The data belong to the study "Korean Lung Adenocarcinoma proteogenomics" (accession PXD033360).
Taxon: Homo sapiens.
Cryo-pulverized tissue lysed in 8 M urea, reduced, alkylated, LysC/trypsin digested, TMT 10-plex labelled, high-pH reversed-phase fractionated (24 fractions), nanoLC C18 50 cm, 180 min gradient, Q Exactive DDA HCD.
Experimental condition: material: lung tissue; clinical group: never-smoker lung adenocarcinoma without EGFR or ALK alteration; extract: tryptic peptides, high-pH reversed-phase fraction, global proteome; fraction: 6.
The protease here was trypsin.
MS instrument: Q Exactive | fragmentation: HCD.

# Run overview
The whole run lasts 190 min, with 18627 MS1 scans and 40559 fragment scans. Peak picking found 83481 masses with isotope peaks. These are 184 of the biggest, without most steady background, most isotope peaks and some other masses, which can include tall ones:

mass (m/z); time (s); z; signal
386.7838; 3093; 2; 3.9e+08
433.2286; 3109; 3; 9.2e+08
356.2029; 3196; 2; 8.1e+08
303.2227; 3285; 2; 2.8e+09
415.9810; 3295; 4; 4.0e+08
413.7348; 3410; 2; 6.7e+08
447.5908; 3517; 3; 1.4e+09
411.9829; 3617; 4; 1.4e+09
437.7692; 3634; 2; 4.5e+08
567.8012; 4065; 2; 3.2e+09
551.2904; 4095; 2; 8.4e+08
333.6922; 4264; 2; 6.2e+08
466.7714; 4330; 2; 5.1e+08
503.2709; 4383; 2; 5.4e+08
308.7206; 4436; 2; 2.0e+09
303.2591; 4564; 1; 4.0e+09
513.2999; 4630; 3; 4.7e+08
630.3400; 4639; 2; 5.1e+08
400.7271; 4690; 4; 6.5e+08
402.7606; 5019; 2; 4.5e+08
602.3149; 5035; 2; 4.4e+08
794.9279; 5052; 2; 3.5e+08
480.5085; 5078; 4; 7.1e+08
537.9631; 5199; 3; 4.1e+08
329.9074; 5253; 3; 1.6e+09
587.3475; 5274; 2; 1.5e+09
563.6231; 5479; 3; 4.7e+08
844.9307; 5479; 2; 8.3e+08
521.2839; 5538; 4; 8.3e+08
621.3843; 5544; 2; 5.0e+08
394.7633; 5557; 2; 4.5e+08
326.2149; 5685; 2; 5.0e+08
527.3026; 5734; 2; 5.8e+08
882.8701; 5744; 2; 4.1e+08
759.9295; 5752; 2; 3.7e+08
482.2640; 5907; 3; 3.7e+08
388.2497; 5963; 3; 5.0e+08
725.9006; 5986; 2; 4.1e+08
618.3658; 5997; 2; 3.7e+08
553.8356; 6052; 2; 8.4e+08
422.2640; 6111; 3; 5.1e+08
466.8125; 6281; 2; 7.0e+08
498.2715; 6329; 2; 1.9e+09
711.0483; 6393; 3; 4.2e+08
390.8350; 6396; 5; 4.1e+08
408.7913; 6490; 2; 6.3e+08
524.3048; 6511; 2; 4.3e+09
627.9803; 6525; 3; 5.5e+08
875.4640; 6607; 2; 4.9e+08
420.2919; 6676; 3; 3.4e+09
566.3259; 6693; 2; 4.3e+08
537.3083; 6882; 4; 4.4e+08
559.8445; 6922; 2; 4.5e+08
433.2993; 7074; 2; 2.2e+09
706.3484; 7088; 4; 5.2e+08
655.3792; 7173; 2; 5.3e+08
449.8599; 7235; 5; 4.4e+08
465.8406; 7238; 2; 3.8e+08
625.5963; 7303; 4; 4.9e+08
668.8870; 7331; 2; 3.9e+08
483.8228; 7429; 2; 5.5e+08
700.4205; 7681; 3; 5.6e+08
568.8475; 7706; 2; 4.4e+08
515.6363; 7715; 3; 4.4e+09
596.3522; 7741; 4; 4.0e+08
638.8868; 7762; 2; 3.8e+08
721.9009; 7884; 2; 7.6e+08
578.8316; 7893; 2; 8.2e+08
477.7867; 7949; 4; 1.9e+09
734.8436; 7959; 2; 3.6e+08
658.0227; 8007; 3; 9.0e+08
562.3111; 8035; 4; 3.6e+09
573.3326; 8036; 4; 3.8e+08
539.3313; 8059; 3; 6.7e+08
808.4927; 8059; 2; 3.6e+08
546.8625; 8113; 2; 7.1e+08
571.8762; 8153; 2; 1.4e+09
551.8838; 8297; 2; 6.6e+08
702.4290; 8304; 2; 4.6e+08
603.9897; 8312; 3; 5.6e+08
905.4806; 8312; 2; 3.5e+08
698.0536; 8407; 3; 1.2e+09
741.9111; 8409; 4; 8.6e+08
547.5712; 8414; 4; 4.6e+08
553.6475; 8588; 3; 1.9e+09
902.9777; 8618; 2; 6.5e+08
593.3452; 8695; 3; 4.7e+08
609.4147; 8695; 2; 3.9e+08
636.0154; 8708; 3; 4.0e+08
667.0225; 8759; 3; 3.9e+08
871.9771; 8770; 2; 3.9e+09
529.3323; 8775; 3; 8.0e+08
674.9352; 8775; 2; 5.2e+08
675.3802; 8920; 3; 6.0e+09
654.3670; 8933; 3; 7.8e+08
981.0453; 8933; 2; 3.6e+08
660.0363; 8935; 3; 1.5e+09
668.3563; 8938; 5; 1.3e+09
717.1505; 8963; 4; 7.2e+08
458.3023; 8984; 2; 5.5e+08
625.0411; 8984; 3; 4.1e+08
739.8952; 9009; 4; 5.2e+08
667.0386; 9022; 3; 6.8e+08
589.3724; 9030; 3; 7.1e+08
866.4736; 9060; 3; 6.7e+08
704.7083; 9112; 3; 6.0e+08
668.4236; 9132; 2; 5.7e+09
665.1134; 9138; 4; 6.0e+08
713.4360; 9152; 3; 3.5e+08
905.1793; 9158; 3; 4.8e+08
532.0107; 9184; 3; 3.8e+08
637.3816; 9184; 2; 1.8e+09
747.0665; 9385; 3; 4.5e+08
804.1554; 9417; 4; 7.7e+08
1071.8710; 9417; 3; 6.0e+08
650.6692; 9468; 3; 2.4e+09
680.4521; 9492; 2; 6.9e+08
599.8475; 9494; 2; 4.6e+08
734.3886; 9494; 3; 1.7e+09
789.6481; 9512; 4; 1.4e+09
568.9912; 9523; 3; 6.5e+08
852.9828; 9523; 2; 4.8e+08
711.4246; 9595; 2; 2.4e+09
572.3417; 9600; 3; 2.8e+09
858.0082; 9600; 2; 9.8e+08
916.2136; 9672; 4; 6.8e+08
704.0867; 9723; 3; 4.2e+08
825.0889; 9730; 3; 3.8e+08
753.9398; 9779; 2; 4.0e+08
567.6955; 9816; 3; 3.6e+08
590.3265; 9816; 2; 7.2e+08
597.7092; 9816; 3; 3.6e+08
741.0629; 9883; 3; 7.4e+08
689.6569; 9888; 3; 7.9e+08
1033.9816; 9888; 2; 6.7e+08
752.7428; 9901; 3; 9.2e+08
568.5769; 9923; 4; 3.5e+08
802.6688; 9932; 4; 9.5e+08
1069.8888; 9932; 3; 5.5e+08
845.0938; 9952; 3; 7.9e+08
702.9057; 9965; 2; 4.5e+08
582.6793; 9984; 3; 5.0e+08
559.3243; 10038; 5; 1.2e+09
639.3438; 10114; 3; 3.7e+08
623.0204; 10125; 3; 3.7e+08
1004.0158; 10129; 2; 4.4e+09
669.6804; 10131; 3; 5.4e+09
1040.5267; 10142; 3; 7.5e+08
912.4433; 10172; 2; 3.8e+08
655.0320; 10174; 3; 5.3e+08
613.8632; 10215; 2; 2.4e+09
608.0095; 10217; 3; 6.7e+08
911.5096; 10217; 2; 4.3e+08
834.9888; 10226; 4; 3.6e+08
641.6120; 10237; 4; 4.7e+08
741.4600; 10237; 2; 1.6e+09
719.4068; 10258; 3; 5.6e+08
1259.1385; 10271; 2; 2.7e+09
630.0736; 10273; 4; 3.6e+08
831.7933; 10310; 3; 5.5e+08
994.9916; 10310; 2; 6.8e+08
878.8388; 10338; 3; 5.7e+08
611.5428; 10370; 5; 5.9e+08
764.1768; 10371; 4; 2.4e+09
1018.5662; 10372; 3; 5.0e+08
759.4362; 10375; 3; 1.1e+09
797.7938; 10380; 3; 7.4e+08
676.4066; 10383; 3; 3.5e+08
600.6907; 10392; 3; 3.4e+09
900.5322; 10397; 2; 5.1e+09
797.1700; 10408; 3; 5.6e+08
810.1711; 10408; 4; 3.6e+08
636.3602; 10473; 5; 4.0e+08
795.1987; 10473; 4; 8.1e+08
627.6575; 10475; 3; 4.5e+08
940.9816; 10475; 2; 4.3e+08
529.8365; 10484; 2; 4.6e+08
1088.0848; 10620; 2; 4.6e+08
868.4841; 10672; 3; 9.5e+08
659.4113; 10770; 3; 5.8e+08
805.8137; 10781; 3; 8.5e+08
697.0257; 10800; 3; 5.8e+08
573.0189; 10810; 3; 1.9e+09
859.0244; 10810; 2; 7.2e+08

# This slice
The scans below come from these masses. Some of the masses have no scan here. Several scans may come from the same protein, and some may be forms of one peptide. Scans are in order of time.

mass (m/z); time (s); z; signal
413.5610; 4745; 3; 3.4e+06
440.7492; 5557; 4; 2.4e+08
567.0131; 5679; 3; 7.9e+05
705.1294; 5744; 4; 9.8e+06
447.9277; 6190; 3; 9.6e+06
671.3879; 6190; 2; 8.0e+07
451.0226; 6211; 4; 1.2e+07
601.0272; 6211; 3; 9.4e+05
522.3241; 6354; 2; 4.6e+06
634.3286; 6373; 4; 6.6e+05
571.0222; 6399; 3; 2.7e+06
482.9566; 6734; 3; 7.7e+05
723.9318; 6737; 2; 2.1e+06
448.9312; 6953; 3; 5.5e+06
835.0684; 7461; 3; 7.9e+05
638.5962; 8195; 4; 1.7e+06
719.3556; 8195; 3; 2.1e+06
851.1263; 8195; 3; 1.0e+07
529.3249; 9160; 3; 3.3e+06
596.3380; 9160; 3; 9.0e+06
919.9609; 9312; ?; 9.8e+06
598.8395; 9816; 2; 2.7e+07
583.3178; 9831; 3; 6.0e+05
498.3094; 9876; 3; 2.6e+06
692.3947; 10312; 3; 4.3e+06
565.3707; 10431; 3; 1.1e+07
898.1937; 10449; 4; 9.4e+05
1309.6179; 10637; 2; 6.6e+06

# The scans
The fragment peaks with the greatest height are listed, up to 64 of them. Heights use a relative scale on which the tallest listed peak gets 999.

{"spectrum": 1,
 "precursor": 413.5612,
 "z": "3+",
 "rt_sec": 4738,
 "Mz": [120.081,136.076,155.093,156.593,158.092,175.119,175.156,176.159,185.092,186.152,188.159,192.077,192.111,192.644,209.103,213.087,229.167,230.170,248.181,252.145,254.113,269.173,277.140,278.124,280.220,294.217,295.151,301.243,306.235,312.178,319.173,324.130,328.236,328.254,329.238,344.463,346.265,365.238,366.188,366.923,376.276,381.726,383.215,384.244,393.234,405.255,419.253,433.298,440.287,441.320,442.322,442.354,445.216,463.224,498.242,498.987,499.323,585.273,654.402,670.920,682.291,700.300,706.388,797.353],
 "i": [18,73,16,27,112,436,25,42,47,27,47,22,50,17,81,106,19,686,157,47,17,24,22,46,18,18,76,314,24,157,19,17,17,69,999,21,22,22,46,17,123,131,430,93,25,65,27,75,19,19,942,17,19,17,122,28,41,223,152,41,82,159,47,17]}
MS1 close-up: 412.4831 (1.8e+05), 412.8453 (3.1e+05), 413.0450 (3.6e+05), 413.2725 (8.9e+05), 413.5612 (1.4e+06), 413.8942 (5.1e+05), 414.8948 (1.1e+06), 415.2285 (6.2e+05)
Best hit: [TMT6plex]-VIPDSDAHR
Match probability: 0.99
Fragment annotation: y2(2+) (156.59) | y1-NH3 (158.09) | y1 (175.12) | int(PD-CO) (185.09) | y3(2+) (192.11) | int(AH) (209.10) | int(PD) (213.09) | tag ion (230.17) | y2-NH3 (295.15) | a1 (301.24) | y2 (312.18) | int(DAH) (324.13) | b1 (329.24) | y3-NH3 (366.19) | y3 (383.22) | b2 (442.32) | y4 (498.24) | y5 (585.27) | b4 (654.40) | y6-H2O (682.29) | y6 (700.30) | y7 (797.35)

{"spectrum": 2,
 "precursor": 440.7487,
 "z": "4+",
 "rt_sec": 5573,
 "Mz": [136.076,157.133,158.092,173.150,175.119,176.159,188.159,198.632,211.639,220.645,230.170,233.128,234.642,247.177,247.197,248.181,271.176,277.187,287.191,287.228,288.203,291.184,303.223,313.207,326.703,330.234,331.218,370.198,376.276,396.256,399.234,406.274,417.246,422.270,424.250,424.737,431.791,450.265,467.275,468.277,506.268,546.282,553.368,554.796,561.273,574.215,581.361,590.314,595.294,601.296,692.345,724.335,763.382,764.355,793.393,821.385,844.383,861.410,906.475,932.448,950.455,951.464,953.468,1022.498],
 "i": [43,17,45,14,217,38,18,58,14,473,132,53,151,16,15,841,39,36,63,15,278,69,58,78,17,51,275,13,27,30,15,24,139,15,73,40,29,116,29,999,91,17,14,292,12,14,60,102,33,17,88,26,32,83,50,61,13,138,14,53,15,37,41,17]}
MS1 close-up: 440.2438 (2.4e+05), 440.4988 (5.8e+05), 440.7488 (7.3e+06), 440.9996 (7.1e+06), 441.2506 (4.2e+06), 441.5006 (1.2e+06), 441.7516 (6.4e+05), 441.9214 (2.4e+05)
Best hit: unidentified

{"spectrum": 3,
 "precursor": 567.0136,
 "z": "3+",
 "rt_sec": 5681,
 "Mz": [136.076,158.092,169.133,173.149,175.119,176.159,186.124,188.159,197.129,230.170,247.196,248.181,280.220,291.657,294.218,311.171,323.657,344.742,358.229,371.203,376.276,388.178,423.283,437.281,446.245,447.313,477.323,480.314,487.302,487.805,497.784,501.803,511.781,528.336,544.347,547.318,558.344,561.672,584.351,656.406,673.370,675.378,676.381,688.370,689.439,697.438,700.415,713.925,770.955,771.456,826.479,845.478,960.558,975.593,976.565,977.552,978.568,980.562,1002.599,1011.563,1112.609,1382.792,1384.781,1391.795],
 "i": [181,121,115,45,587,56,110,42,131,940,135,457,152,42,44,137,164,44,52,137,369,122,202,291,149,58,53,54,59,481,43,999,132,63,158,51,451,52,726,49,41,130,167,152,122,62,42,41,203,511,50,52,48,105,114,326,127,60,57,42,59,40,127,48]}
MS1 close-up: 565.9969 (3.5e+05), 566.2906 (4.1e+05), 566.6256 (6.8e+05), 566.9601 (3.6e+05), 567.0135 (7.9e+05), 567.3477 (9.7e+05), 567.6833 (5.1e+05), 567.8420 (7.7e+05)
Best hit: [TMT6plex]-K[TMT6plex]TGQEIPVNVR
Match probability: 0.99
Fragment annotation: y1-NH3 (158.09) | y1 (175.12) | tag ion (230.17) | b1(2+) (294.22) | int(PVN) (311.17) | b2(2+) (344.74) | y3-NH3 (371.20) | b4(2+) (437.28) | y4 (487.30) | b5(2+) (501.80) | b6(2+) (558.34) | y5 (584.35) | b8(2+) (656.41) | y6 (697.44) | y7 (826.48) | b5 (1002.60) | y9 (1011.56) | y10 (1112.61)

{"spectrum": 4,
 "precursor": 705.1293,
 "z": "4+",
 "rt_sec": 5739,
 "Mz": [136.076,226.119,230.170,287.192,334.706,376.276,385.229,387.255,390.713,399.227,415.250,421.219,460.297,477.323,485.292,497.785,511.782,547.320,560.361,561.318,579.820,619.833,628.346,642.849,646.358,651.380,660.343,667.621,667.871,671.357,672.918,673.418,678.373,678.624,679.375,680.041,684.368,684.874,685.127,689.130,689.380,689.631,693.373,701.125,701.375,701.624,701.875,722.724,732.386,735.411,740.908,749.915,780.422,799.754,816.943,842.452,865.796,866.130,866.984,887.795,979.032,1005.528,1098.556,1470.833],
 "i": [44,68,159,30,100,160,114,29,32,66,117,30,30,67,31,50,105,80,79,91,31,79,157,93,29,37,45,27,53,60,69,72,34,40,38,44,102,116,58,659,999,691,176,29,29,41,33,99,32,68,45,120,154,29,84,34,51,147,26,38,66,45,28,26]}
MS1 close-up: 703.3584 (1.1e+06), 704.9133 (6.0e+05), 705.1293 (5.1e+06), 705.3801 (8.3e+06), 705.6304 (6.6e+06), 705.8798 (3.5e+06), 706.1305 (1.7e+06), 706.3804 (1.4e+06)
Best hit: [TMT6plex]-GQPREPQVYTLPPSREEM[Oxidation]TK[TMT6plex]
Match probability: 0.99
Fragment annotation: immonium Y (136.08) | tag ion (230.17) | b1 (287.19) | b4(2+) (334.71) | y1 (376.28) | a2 (387.26) | b5-NH3(2+) (390.71) | b5(2+) (399.23) | b2 (415.25) | y2-NH3 (460.30) | y2 (477.32) | b7(2+) (511.78) | y3-CH4SO (560.36) | b8(2+) (561.32) | y9-CH4SO(2+) (628.35) | b9(2+) (642.85) | b4-NH3 (651.38) | y9(2+) (660.34) | b10-H2O(2+) (684.37) | b10-H2O(2+) M+1 (684.87) | parent-CH4SO(4+) (689.13) | parent-CH4SO(4+) M+1 (689.38) | parent-CH4SO(4+) M+2 (689.63) | b10(2+) (693.37) | b11-H2O(2+) (740.91) | b11(2+) (749.92) | b5-NH3 (780.42) | b7-NH3 (1005.53)

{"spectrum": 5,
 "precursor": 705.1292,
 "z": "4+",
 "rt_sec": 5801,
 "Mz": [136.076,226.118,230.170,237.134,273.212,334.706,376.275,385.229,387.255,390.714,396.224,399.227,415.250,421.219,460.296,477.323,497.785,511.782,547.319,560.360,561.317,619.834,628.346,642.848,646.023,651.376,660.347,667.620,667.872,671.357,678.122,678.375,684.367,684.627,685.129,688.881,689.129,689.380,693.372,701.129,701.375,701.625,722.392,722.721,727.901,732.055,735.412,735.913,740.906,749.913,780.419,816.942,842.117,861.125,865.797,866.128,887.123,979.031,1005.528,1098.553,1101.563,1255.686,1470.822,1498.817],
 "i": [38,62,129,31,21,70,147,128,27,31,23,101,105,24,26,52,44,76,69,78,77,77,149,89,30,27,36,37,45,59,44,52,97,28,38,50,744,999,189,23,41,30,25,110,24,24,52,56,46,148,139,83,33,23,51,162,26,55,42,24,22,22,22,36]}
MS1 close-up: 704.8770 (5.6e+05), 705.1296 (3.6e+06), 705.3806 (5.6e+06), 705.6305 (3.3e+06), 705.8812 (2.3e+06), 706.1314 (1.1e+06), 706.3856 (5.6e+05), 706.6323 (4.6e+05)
The same precursor as scan 4. The peaks in common include scan 4's b7(2+), b8(2+), b9(2+), b10(2+), b11(2+), y1, y2 and y9(2+).
Best hit: [TMT6plex]-GQPREPQVYTLPPSREEM[Oxidation]TK[TMT6plex]
Match probability: 0.99
Fragment annotation: immonium Y (136.08) | tag ion (230.17) | b4(2+) (334.71) | y1 (376.28) | a2 (387.26) | b5-NH3(2+) (390.71) | b5(2+) (399.23) | b2 (415.25) | y2-NH3 (460.30) | y2 (477.32) | b7(2+) (511.78) | y3-CH4SO (560.36) | b8(2+) (561.32) | y9-CH4SO(2+) (628.35) | b9(2+) (642.85) | b15(3+) (646.02) | b4-NH3 (651.38) | y9(2+) (660.35) | b10-H2O(2+) (684.37) | parent-CH4SO(4+) (689.13) | parent-CH4SO(4+) M+1 (689.38) | b10(2+) (693.37) | b17(3+) (732.06) | b11-H2O(2+) (740.91) | b11(2+) (749.91) | b5-NH3 (780.42) | b7-NH3 (1005.53) | y9-CH4SO (1255.69) | a11 (1470.82) | b11 (1498.82)

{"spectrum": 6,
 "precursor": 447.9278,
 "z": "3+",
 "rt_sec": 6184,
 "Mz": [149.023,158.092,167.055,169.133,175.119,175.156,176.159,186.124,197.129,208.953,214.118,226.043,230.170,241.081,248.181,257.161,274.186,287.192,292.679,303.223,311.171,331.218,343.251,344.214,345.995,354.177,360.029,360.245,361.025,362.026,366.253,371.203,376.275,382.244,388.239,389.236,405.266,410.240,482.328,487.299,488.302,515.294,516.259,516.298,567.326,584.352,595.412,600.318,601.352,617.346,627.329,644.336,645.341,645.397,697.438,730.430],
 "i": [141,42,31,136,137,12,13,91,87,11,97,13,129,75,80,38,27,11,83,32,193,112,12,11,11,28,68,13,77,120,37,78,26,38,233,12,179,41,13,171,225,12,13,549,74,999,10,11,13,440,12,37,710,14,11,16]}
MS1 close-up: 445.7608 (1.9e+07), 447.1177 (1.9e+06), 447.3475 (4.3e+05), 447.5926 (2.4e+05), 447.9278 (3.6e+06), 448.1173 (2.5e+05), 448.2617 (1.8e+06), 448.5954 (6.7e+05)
Relative to scan 3, this peptide measures about 357.26 Da lighter. The peaks in common include scan 3's y1, y4, y5 and y6. Shifted by that mass: scan 3's b5 to 645.34 (b4 here).
Best hit: [TMT6plex]-TGQEIPVNVR
Match probability: 0.99
Fragment annotation: y1-NH3 (158.09) | int(PV-CO) (169.13) | y1 (175.12) | int(VN-CO) (186.12) | int(PV) (197.13) | int(VN) (214.12) | tag ion (230.17) | y2-NH3 (257.16) | y2 (274.19) | y5(2+) (292.68) | a1 (303.22) | int(PVN) (311.17) | b1 (331.22) | a2 (360.25) | y3-NH3 (371.20) | b2 (388.24) | int(PVNV) (410.24) | y4 (487.30) | a3 (488.30) | b3 (516.30) | y5-NH3 (567.33) | y5 (584.35) | a4 (617.35) | b4-H2O (627.33) | b4 (645.34) | y6 (697.44)

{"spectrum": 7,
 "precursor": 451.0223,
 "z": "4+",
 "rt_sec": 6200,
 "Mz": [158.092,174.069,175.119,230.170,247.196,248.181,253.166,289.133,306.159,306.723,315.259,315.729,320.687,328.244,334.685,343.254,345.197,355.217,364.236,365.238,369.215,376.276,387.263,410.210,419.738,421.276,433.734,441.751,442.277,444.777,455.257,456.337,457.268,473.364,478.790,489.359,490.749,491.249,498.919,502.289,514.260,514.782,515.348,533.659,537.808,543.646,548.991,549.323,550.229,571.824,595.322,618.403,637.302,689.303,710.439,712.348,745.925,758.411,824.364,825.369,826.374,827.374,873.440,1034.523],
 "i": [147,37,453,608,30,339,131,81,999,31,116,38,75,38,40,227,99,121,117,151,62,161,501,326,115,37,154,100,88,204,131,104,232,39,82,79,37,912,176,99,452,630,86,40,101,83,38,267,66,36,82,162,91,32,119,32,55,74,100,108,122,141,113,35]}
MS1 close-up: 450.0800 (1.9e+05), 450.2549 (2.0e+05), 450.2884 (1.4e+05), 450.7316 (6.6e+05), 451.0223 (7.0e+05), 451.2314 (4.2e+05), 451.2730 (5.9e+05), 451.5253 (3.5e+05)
Best hit: [TMT6plex]-LLRDADDLQK[TMT6plex]R
Match probability: 0.99
Fragment annotation: y1-NH3 (158.09) | y1 (175.12) | tag ion (230.17) | b3(2+) (306.72) | a1 (315.26) | b1 (343.25) | b4(2+) (364.24) | y4(2+) (387.26) | y5(2+) (444.78) | b2 (456.34) | b6(2+) (457.27) | y6(2+) (502.29) | b7(2+) (514.78) | y2-NH3 (515.35) | y7(2+) (537.81) | y8(2+) (595.32) | b4-NH3 (710.44)

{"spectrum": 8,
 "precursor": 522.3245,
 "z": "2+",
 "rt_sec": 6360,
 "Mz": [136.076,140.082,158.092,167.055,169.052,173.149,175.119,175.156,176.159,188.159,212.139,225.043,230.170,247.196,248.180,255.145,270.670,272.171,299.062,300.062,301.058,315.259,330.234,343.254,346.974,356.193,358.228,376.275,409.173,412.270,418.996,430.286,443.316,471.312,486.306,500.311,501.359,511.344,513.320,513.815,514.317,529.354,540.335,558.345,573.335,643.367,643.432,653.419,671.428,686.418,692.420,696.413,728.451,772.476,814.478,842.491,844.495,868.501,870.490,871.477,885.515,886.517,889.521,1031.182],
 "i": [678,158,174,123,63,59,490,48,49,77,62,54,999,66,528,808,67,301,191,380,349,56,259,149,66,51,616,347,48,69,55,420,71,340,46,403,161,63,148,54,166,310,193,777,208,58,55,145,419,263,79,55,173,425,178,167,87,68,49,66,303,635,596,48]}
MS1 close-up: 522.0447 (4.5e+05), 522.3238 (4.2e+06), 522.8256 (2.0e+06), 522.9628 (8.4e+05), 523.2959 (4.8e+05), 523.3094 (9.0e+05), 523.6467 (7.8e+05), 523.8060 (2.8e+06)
Best hit: [TMT6plex]-QLSLTPR
Match probability: 0.99
Fragment annotation: y1-NH3 (158.09) | y1 (175.12) | tag ion (230.17) | y2-NH3 (255.15) | y2 (272.17) | a1 (330.23) | y3-NH3 (356.19) | b1 (358.23) | a2 (443.32) | b2 (471.31) | y4 (486.31) | parent-H2O(2+) (513.32) | parent-NH3(2+) (513.82) | b3-H2O (540.34) | b3 (558.35) | y5 (573.34) | a4 (643.43) | b4-H2O (653.42) | b4 (671.43) | y6 (686.42) | b5 (772.48)

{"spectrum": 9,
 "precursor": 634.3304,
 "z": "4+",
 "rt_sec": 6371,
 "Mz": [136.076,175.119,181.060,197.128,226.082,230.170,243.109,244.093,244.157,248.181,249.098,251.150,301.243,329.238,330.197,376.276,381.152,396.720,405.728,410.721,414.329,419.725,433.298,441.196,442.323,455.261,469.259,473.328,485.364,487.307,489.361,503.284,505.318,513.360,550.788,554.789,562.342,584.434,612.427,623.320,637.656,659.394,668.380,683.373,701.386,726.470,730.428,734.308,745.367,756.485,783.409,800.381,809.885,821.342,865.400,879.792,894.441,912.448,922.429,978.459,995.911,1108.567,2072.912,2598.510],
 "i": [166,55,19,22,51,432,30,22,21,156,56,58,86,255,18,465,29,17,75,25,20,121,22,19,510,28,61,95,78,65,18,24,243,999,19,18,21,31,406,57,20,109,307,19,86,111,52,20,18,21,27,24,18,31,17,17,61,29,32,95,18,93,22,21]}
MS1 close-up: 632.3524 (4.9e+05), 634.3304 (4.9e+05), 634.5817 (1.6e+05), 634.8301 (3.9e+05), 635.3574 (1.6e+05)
Best hit: not identified

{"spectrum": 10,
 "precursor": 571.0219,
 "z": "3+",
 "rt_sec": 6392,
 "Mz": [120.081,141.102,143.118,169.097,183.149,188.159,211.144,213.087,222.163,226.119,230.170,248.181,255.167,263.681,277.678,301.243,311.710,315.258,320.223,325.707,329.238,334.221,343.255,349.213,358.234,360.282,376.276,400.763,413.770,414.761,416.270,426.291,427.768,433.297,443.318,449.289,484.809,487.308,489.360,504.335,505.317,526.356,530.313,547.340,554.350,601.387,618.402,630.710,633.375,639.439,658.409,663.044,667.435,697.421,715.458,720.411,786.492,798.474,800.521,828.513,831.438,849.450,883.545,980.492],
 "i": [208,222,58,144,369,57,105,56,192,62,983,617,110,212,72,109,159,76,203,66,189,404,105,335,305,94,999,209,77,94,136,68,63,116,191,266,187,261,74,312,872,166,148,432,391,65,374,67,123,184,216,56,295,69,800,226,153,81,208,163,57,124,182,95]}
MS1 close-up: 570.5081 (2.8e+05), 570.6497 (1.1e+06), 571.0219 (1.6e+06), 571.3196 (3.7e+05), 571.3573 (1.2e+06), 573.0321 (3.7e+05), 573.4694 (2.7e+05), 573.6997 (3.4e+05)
Best hit: VSNK[TMT6plex]GLPAPIEK[TMT6plex]
Match probability: 0.99
Fragment annotation: b2-H2O (169.10) | tag ion (230.17) | b5-H2O(2+) (349.21) | y4(2+) (358.23) | y1 (376.28) | b6(2+) (414.76) | y2-H2O (487.31) | y2 (505.32) | y3 (618.40) | b4 (658.41) | b5-H2O (697.42) | y4 (715.46) | y5 (786.49) | a6 (800.52) | b6 (828.51) | y6 (883.55)

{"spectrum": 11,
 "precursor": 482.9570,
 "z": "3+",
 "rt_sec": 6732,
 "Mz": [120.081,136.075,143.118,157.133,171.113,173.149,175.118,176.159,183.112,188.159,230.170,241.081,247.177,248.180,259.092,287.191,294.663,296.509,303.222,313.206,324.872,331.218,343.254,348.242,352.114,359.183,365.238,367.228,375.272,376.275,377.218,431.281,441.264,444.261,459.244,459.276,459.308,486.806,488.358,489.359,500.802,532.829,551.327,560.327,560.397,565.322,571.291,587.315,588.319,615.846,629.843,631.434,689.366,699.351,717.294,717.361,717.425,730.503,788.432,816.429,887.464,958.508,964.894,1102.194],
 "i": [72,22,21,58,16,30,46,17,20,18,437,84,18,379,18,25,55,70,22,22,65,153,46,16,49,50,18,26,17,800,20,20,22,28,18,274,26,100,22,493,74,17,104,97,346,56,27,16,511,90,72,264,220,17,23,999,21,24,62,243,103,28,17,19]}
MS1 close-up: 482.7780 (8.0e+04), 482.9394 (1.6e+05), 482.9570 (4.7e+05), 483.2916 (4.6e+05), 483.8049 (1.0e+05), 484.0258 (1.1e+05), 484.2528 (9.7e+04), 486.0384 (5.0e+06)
Best hit: [TMT6plex]-TQEEVAALK[TMT6plex]
Match probability: 0.99
Fragment annotation: int(VA-CO) (143.12) | int(VA) (171.11) | tag ion (230.17) | int(EE-H2O) (241.08) | int(EE) (259.09) | a1 (303.22) | b1 (331.22) | y1 (376.28) | a2 (431.28) | b2-H2O (441.26) | b2 (459.28) | y2 (489.36) | a3 (560.33) | y3 (560.40) | b3-NH3 (571.29) | b3 (588.32) | y4 (631.43) | a4 (689.37) | b4-H2O (699.35) | b4 (717.36) | y5 (730.50) | a5 (788.43) | b5 (816.43) | b6 (887.46) | b7 (958.51)

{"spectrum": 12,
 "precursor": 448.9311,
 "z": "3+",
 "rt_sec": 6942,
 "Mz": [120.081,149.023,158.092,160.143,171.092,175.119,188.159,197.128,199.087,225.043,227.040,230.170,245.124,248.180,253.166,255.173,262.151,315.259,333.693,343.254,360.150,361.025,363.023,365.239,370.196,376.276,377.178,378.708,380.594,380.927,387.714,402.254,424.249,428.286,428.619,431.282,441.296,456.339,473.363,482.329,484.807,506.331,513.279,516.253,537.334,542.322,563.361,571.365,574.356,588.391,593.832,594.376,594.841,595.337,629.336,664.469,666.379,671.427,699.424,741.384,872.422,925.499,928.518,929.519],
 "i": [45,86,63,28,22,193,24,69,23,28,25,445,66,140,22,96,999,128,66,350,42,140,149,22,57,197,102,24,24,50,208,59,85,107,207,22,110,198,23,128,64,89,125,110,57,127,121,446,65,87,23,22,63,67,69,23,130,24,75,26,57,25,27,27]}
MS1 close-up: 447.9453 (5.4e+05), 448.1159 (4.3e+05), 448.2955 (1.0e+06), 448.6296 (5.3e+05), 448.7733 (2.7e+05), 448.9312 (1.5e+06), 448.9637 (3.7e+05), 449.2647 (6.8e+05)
Best hit: [TMT6plex]-LLDQLRDSR
Match probability: 0.99
Fragment annotation: y1-NH3 (158.09) | y1 (175.12) | tag ion (230.17) | y2-NH3 (245.12) | y2 (262.15) | a1 (315.26) | b1 (343.25) | y3-NH3 (360.15) | y3 (377.18) | y6-H2O(2+) (378.71) | y6(2+) (387.71) | b2 (456.34) | b6(2+) (484.81) | int(DQLR) (513.28) | y4-NH3 (516.25) | b7(2+) (542.32) | b3 (571.37) | y5-NH3 (629.34) | a4 (671.43) | b4 (699.42) | y7-NH3 (872.42)

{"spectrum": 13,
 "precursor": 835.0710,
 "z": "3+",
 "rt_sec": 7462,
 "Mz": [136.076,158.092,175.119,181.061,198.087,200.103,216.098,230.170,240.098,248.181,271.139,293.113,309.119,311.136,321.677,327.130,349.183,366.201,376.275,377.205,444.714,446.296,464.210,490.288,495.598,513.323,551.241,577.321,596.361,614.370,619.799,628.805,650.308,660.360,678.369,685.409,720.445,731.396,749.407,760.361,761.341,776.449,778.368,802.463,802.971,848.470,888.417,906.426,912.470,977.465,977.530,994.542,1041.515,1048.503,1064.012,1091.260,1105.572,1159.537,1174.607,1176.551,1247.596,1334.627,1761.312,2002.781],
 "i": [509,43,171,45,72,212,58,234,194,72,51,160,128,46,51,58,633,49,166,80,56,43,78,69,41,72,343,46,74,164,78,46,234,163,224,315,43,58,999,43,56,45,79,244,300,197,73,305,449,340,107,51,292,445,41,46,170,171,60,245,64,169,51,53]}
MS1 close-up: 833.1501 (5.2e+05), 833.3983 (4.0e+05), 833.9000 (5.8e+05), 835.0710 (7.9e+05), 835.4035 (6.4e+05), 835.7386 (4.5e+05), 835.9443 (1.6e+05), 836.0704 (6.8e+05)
Best hit: [TMT6plex]-M[Oxidation]LSTAYEQSAQAAQQVSDSSR
Match probability: 0.99
Fragment annotation: immonium Y (136.08) | y1-NH3 (158.09) | y1 (175.12) | int(QS-H2O) (198.09) | int(AQ) (200.10) | int(QS) (216.10) | tag ion (230.17) | int(AQA) (271.14) | int(YE) (293.11) | y3 (349.18) | b1 (377.21) | y8-H2O(2+) (444.71) | y4 (464.21) | b2 (490.29) | b3-CH4SO (513.32) | y5 (551.24) | b3 (577.32) | b4-CH4SO (614.37) | y6 (650.31) | b4-H2O (660.36) | b4 (678.37) | b5-CH4SO (685.41) | b5-H2O (731.40) | b5 (749.41) | y7-H2O (760.36) | y7-NH3 (761.34) | y7 (778.37) | b6-CH4SO (848.47) | y8-H2O (888.42) | y8 (906.43) | b6 (912.47) | y9 (977.47) | b7 (1041.52) | y10 (1048.50) | b8-CH4SO (1105.57) | y11-NH3 (1159.54) | y11 (1176.55) | y12 (1247.60) | y13 (1334.63)

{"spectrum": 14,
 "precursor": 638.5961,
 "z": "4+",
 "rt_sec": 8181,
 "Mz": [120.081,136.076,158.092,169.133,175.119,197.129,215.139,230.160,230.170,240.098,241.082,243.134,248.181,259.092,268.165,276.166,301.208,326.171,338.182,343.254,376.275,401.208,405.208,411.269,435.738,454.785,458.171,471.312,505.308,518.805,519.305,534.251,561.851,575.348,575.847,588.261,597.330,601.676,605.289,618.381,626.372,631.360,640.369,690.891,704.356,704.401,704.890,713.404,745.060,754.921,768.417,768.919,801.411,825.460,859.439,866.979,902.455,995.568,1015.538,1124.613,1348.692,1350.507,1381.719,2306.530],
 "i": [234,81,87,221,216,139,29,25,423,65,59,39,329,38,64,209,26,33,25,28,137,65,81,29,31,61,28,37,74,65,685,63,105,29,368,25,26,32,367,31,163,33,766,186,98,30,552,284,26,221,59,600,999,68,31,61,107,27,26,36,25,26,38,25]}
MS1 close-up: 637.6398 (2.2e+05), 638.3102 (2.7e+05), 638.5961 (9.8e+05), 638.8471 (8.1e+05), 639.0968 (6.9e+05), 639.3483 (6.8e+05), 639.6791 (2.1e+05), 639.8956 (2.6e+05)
Best hit: [TMT6plex]-AYK[TMT6plex]SELEEQLTPVAEETR
Match probability: 0.99
Fragment annotation: immonium Y (136.08) | y1-NH3 (158.09) | int(PV-CO) (169.13) | y1 (175.12) | int(PV) (197.13) | int(LT) (215.14) | tag ion (230.17) | int(EE-H2O) (241.08) | int(EL) (243.13) | int(EE) (259.09) | int(PVA) (268.17) | y2 (276.17) | b1 (301.21) | y7(2+) (401.21) | y3 (405.21) | b3(2+) (411.27) | b4(2+) (454.79) | b5(2+) (519.31) | y4 (534.25) | b6(2+) (575.85) | y5-NH3 (588.26) | y5 (605.29) | b7-H2O(2+) (631.36) | b7(2+) (640.37) | y6 (704.36) | b8(2+) (704.89) | b9(2+) (768.92) | y7 (801.41) | b10(2+) (825.46) | b11-H2O(2+) (866.98) | y8 (902.46) | y9 (1015.54)

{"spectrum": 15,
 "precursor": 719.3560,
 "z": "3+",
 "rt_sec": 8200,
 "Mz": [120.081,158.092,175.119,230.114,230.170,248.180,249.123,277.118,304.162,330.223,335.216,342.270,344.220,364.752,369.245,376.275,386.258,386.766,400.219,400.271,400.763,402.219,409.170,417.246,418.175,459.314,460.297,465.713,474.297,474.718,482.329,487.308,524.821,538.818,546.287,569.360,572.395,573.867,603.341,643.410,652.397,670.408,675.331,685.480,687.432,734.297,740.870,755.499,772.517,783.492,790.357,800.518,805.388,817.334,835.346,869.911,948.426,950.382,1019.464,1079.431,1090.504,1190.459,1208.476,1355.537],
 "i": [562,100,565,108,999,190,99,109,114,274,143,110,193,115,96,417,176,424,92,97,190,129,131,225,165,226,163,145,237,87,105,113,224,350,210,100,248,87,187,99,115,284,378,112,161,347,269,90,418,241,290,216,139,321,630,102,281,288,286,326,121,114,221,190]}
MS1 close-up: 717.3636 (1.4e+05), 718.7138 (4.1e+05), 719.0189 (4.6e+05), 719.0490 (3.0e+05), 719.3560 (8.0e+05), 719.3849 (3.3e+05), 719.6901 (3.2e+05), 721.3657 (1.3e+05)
Best hit: [TMT6plex]-RLSTIFEEC[Carbamidomethyl]DEELER via the M+1 peak
Match probability: 0.99
Fragment annotation: immonium F (120.08) | y1-NH3 (158.09) | y1 (175.12) | tag ion (230.17) | int(FE-CO) (249.12) | int(FE) (277.12) | y2 (304.16) | b4-H2O(2+) (335.22) | b4(2+) (344.22) | y3-NH3 (400.22) | b5(2+) (400.76) | y3 (417.25) | b6(2+) (474.30) | b2-NH3 (482.33) | b7(2+) (538.82) | y4 (546.29) | b3-NH3 (569.36) | b8(2+) (603.34) | b4-NH3 (670.41) | y5 (675.33) | b4 (687.43) | b10(2+) (740.87) | b5-NH3 (783.49) | y6 (790.36) | b5 (800.52) | b11(2+) (805.39) | b12(2+) (869.91) | y7 (950.38) | y8 (1079.43) | y9-H2O (1190.46) | y9 (1208.48) | y10 (1355.54)

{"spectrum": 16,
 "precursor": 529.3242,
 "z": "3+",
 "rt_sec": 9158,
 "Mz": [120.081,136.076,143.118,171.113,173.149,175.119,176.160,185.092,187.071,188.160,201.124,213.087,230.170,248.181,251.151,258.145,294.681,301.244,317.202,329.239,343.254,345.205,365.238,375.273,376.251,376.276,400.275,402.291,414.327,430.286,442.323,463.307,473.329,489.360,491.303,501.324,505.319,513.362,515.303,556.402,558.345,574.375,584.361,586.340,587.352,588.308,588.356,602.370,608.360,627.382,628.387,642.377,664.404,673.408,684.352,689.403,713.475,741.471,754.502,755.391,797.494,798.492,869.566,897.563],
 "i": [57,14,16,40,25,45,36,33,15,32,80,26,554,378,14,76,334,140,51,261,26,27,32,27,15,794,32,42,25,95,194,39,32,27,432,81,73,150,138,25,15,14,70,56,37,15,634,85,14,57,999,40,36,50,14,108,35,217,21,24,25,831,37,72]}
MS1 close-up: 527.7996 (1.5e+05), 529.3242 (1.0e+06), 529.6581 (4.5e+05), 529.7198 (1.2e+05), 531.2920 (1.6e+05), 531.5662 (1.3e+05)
Best hit: [TMT6plex]-VLADLGVTPDK[TMT6plex]
Match probability: 0.99
Fragment annotation: int(LG-CO) (143.12) | int(LG) (171.11) | int(PD-CO) (185.09) | int(AD) (187.07) | int(VT) (201.12) | int(PD) (213.09) | tag ion (230.17) | int(GVT) (258.15) | y3(2+) (294.68) | a1 (301.24) | b1 (329.24) | y4(2+) (345.21) | y1 (376.28) | a2 (414.33) | b2 (442.32) | y2 (491.30) | b3 (513.36) | y3 (588.36) | b4 (628.39) | y4 (689.40) | a5 (713.48) | b5 (741.47) | b6 (798.49) | a7 (869.57) | b7 (897.56)

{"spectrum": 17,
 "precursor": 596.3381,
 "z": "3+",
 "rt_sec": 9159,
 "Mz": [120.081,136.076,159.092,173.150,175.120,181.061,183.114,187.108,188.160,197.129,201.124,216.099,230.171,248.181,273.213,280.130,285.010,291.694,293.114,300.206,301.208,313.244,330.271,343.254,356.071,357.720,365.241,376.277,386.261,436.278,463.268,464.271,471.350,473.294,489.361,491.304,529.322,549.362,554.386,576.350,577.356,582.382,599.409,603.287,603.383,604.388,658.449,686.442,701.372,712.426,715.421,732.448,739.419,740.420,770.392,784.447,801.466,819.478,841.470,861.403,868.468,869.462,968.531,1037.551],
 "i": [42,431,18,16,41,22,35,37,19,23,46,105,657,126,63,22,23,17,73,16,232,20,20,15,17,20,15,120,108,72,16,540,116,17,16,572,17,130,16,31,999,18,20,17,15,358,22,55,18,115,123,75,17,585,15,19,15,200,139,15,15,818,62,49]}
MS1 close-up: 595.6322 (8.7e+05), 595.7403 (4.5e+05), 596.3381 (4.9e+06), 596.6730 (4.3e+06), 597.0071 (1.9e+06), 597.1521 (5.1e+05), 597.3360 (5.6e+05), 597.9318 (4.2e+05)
Best hit: [TMT6plex]-AYLYEVSQLK[TMT6plex]D
Match probability: 0.99
Fragment annotation: immonium Y (136.08) | int(VS) (187.11) | int(SQ) (216.10) | tag ion (230.17) | a1 (273.21) | int(YE) (293.11) | b1 (301.21) | y4-H2O(2+) (357.72) | a2 (436.28) | b2 (464.27) | int(LK[TMT6plex]) (471.35) | y2-H2O (473.29) | y2 (491.30) | a3 (549.36) | b3 (577.36) | int(QLK[TMT6plex]) (599.41) | y3 (604.39) | int(SQLK[TMT6plex]) (686.44) | a4 (712.43) | y4-NH3 (715.42) | y4 (732.45) | b4 (740.42) | y5-H2O (801.47) | y5 (819.48) | a5 (841.47) | b5 (869.46) | b6 (968.53) | b7-H2O (1037.55)

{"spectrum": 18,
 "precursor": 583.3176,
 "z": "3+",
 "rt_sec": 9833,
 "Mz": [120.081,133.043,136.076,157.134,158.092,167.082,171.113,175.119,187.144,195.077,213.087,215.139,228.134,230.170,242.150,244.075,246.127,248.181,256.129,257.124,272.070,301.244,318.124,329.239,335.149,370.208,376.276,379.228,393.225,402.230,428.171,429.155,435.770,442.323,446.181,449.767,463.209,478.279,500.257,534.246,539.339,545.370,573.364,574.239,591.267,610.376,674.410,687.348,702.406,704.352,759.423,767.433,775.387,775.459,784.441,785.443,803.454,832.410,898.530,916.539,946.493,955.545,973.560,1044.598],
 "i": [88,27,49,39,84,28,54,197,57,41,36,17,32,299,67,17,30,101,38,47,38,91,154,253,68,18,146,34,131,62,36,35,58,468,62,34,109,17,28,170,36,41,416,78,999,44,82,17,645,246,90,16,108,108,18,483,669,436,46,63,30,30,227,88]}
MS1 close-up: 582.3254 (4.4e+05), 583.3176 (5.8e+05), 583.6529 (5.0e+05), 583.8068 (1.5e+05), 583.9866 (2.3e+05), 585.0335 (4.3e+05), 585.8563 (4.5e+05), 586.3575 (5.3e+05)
Best hit: [TMT6plex]-VLMETLGALGAQC[Carbamidomethyl]R
Match probability: 0.99
Fragment annotation: immonium C(cam) (133.04) | y1-NH3 (158.09) | int(LG) (171.11) | y1 (175.12) | int(TL-CO) (187.14) | int(TL) (215.14) | tag ion (230.17) | int(LGA) (242.15) | int(GAQ) (257.12) | a1 (301.24) | y2-NH3 (318.12) | b1 (329.24) | y2 (335.15) | int(LGAQ) (370.21) | b2 (442.32) | y3-NH3 (446.18) | y3 (463.21) | y4 (534.25) | a3 (545.37) | b3 (573.36) | y5-NH3 (574.24) | y5 (591.27) | a4 (674.41) | b4 (702.41) | y6 (704.35) | y7 (775.39) | a5 (775.46) | b5-H2O (785.44) | b5 (803.45) | y8 (832.41) | b6-H2O (898.53) | b6 (916.54) | b7-H2O (955.55) | b7 (973.56) | b8 (1044.60)

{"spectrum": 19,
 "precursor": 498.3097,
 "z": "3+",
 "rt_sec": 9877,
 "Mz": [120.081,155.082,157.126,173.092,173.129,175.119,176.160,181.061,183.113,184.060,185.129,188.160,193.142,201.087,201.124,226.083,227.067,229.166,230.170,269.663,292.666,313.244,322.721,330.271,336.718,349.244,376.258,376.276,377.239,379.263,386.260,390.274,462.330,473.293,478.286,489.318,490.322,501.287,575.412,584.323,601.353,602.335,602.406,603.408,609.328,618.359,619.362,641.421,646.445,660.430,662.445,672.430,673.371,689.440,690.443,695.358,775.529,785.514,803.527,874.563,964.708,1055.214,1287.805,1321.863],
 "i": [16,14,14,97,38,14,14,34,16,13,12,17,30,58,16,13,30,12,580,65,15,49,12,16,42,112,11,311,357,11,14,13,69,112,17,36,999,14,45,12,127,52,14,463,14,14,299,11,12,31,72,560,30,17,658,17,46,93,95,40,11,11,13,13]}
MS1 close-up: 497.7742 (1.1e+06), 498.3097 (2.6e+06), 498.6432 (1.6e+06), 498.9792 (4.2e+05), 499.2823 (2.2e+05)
Best hit: [TMT6plex]-FLLSLAENK[TMT6plex]
Match probability: 0.99
Fragment annotation: immonium F (120.08) | int(AE-CO) (173.09) | int(LS-CO) (173.13) | int(LS-H2O) (183.11) | int(LA) (185.13) | int(AE) (201.09) | int(LS) (201.12) | tag ion (230.17) | a1 (349.24) | y1 (376.28) | b1 (377.24) | a2 (462.33) | y2-NH3 (473.29) | b2 (490.32) | a3 (575.41) | y3-H2O (601.35) | y3-NH3 (602.34) | b3 (603.41) | y3 (619.36) | a4 (662.45) | b4-H2O (672.43) | y4-NH3 (673.37) | b4 (690.44) | a5 (775.53) | b5-H2O (785.51) | b5 (803.53) | b6 (874.56)

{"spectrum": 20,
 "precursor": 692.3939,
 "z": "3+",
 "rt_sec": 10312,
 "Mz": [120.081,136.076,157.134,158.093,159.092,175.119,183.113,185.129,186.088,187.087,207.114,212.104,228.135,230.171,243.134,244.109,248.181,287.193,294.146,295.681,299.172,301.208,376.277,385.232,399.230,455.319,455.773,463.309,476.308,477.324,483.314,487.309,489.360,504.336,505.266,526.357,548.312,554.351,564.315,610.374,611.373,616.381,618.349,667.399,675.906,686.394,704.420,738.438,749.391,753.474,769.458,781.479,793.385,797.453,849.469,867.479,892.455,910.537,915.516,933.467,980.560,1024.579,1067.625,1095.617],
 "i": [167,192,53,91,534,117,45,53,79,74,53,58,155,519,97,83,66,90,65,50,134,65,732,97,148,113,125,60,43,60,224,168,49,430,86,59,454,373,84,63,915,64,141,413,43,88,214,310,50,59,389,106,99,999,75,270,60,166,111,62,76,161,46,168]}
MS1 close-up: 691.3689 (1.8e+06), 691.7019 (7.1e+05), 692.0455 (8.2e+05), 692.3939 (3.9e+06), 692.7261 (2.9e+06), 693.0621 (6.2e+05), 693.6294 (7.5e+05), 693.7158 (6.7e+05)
Best hit: [TMT6plex]-GPVAGWINALEAYQK[TMT6plex]
Match probability: 0.99
Fragment annotation: immonium Y (136.08) | int(AL-CO) (157.13) | int(NA-CO) (158.09) | immonium W (159.09) | int(AL) (185.13) | int(NA) (186.09) | int(IN) (228.14) | tag ion (230.17) | int(LE) (243.13) | int(GW) (244.11) | b1 (287.19) | int(INA) (299.17) | y1 (376.28) | a3 (455.32) | b3 (483.31) | y2-NH3 (487.31) | y2 (504.34) | a4 (526.36) | b4 (554.35) | b5 (611.37) | y3 (667.40) | parent-H2O(3+) (686.39) | y4 (738.44) | a6 (769.46) | b6 (797.45) | y5-H2O (849.47) | y5 (867.48) | b7 (910.54) | y6 (980.56) | b8 (1024.58) | a9 (1067.63) | b9 (1095.62)

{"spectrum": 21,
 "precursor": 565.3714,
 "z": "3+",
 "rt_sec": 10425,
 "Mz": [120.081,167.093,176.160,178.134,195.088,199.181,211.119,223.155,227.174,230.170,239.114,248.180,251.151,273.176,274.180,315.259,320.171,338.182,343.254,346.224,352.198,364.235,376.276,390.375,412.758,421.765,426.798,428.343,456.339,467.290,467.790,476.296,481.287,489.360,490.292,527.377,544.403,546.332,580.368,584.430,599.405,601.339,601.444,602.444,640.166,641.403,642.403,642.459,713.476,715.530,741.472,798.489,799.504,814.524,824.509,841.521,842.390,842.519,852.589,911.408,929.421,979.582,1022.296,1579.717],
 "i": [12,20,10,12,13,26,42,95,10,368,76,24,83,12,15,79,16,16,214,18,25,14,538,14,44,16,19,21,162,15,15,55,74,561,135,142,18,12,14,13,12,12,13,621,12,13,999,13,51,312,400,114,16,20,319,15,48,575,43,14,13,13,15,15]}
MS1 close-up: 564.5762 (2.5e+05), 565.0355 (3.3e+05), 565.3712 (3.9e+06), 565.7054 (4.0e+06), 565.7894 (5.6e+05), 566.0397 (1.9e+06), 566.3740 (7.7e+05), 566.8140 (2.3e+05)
Best hit: [TMT6plex]-LLADVTHLLLK[TMT6plex]
Match probability: 0.99
Fragment annotation: int(LL-CO) (199.18) | int(TH-CO) (211.12) | int(HL-CO) (223.16) | int(LL) (227.17) | tag ion (230.17) | int(TH) (239.11) | int(HL) (251.15) | a1 (315.26) | int(VTH-H2O) (320.17) | int(VTH) (338.18) | b1 (343.25) | int(THL) (352.20) | int(HLL) (364.24) | y1 (376.28) | y5(2+) (426.80) | a2 (428.34) | b2 (456.34) | b7-H2O(2+) (481.29) | y2 (489.36) | b7(2+) (490.29) | b3 (527.38) | y3-H2O (584.43) | y3 (602.44) | b4 (642.40) | a5 (713.48) | y4 (715.53) | b5 (741.47) | a6 (814.52) | b6-H2O (824.51) | b6 (842.52) | y5 (852.59) | b7 (979.58)

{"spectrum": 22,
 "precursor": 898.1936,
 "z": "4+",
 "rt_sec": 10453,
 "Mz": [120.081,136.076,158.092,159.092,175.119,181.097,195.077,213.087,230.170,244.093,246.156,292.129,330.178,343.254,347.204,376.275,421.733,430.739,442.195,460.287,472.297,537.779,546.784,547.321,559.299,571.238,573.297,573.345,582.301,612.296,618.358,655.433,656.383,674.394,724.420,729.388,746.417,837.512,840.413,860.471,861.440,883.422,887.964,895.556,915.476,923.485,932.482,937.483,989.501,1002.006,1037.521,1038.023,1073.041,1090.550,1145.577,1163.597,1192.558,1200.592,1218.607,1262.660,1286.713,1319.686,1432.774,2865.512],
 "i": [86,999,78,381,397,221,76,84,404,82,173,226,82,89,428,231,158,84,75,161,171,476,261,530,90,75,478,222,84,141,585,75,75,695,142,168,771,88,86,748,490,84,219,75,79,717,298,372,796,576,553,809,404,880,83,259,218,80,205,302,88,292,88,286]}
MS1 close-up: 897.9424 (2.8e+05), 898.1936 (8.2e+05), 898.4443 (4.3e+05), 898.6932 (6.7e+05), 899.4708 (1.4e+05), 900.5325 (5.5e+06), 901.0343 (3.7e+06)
Best hit: [TMT6plex]-LETTWMTAVGLSEM[Oxidation]AAEAAYQTGADQASITAR
Match probability: 0.99
Fragment annotation: immonium Y (136.08) | y1-NH3 (158.09) | immonium W (159.09) | y1 (175.12) | tag ion (230.17) | int(DQ) (244.09) | y2 (246.16) | int(YQ) (292.13) | y3-NH3 (330.18) | b1 (343.25) | y3 (347.20) | y4 (460.29) | b2 (472.30) | y5 (547.32) | b3 (573.35) | y6 (618.36) | b4-H2O (656.38) | b4 (674.39) | y7-NH3 (729.39) | y7 (746.42) | b5 (860.47) | y8 (861.44) | y9 (932.48) | y10 (989.50) | y11 (1090.55) | b8-H2O (1145.58) | b8 (1163.60) | y12-H2O (1200.59) | y12 (1218.61) | b9 (1262.66) | b10 (1319.69) | b11 (1432.77)

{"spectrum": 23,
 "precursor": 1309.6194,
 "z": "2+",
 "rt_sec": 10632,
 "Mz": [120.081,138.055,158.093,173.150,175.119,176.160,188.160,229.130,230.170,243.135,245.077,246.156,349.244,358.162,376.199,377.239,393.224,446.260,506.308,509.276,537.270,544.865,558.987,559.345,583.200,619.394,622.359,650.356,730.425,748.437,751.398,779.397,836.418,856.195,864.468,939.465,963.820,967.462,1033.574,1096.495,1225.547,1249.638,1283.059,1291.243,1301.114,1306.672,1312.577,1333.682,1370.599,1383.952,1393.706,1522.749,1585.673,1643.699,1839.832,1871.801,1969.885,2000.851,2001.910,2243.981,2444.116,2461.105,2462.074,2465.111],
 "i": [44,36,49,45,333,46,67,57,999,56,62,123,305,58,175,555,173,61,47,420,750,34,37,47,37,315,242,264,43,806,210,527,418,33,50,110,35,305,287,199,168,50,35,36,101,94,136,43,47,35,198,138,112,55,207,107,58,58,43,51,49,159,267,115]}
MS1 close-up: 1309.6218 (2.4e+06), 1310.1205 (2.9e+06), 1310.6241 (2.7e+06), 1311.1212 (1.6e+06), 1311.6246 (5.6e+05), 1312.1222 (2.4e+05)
Best hit: [TMT6plex]-FC[Carbamidomethyl]LEGMEESGSEGLDELIFAR
Match probability: 0.99
Fragment annotation: immonium F (120.08) | y1-NH3 (158.09) | y1 (175.12) | y2-NH3 (229.13) | tag ion (230.17) | int(LE) (243.14) | int(DE) (245.08) | y2 (246.16) | a1 (349.24) | int(LDE) (358.16) | y3-NH3 (376.20) | b1 (377.24) | y3 (393.22) | y4 (506.31) | a2 (509.28) | b2 (537.27) | y5 (619.39) | a3 (622.36) | b3 (650.36) | y6-H2O (730.43) | y6 (748.44) | a4 (751.40) | b4 (779.40) | b5 (836.42) | a6 (939.47) | b6 (967.46) | y9 (1033.57) | b7 (1096.50) | b8 (1225.55) | y11 (1249.64) | parent-NH3(2+) (1301.11) | y12 (1306.67) | b9 (1312.58) | y13 (1393.71) | y14 (1522.75) | b12 (1585.67) | y17 (1839.83) | b20 (2444.12)

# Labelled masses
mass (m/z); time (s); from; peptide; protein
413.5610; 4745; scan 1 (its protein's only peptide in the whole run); [TMT6plex]-VIPDSDAHR; PDZD11 (rests on one peptide)
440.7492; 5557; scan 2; unknown; -
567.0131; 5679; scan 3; [TMT6plex]-K[TMT6plex]TGQEIPVNVR; CNDP2
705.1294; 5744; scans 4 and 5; [TMT6plex]-GQPREPQVYTLPPSREEM[Oxidation]TK[TMT6plex]; IGHG2 (or a close relative)
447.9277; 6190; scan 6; [TMT6plex]-TGQEIPVNVR; CNDP2
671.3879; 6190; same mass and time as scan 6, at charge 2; [TMT6plex]-TGQEIPVNVR; CNDP2
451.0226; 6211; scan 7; [TMT6plex]-LLRDADDLQK[TMT6plex]R; APOE
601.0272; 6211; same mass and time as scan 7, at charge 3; [TMT6plex]-LLRDADDLQK[TMT6plex]R; APOE
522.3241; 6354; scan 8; [TMT6plex]-QLSLTPR; MRPL39
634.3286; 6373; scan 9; unknown; -
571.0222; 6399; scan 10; VSNK[TMT6plex]GLPAPIEK[TMT6plex]; IGHG2
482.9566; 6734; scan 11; [TMT6plex]-TQEEVAALK[TMT6plex]; ERC1
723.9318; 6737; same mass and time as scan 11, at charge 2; [TMT6plex]-TQEEVAALK[TMT6plex]; ERC1
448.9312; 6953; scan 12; [TMT6plex]-LLDQLRDSR; LAMB3
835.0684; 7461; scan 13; [TMT6plex]-M[Oxidation]LSTAYEQSAQAAQQVSDSSR; LAMB3
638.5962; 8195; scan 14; [TMT6plex]-AYK[TMT6plex]SELEEQLTPVAEETR; APOE
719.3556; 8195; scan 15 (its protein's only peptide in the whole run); [TMT6plex]-RLSTIFEEC[Carbamidomethyl]DEELER via the M+1 peak; KIAA1217 (rests on one peptide)
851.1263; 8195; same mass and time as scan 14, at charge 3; [TMT6plex]-AYK[TMT6plex]SELEEQLTPVAEETR; APOE
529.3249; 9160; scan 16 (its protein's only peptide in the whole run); [TMT6plex]-VLADLGVTPDK[TMT6plex]; PRKCE (rests on one peptide)
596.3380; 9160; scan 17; [TMT6plex]-AYLYEVSQLK[TMT6plex]D; CNDP2
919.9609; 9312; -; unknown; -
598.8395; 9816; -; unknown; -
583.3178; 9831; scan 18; [TMT6plex]-VLMETLGALGAQC[Carbamidomethyl]R; AHCYL2
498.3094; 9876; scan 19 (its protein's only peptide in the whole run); [TMT6plex]-FLLSLAENK[TMT6plex]; CMIP (rests on one peptide)
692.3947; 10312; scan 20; [TMT6plex]-GPVAGWINALEAYQK[TMT6plex]; CNDP2
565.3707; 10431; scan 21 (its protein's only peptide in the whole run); [TMT6plex]-LLADVTHLLLK[TMT6plex]; ZYG11B (rests on one peptide)
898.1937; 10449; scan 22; [TMT6plex]-LETTWMTAVGLSEM[Oxidation]AAEAAYQTGADQASITAR; DIABLO
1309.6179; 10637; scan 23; [TMT6plex]-FC[Carbamidomethyl]LEGMEESGSEGLDELIFAR; CNDP2

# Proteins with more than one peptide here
- Scans 3, 6, 17, 20 and 23: 5 peptides of Cytosolic non-specific dipeptidase (CNDP2, Q96KP4). These scans cover residues 135-180 and 465-475 of its 475 residues.
- Scans 4, 5 and 10: 2 peptides of Immunoglobulin heavy constant gamma 2 (IGHG2, P01859). These scans cover residues 202-213 and 220-239 of its 395 residues. 1 of the peptides could also come from a close relative.
- Scans 7 and 14: 2 peptides of Apolipoprotein E (APOE, P02649). These scans cover residues 91-108 and 166-176 of its 317 residues.
- Scans 12 and 13: 2 peptides of Laminin subunit beta-3 (LAMB3, Q13751). These scans cover residues 717-746 of its 1172 residues.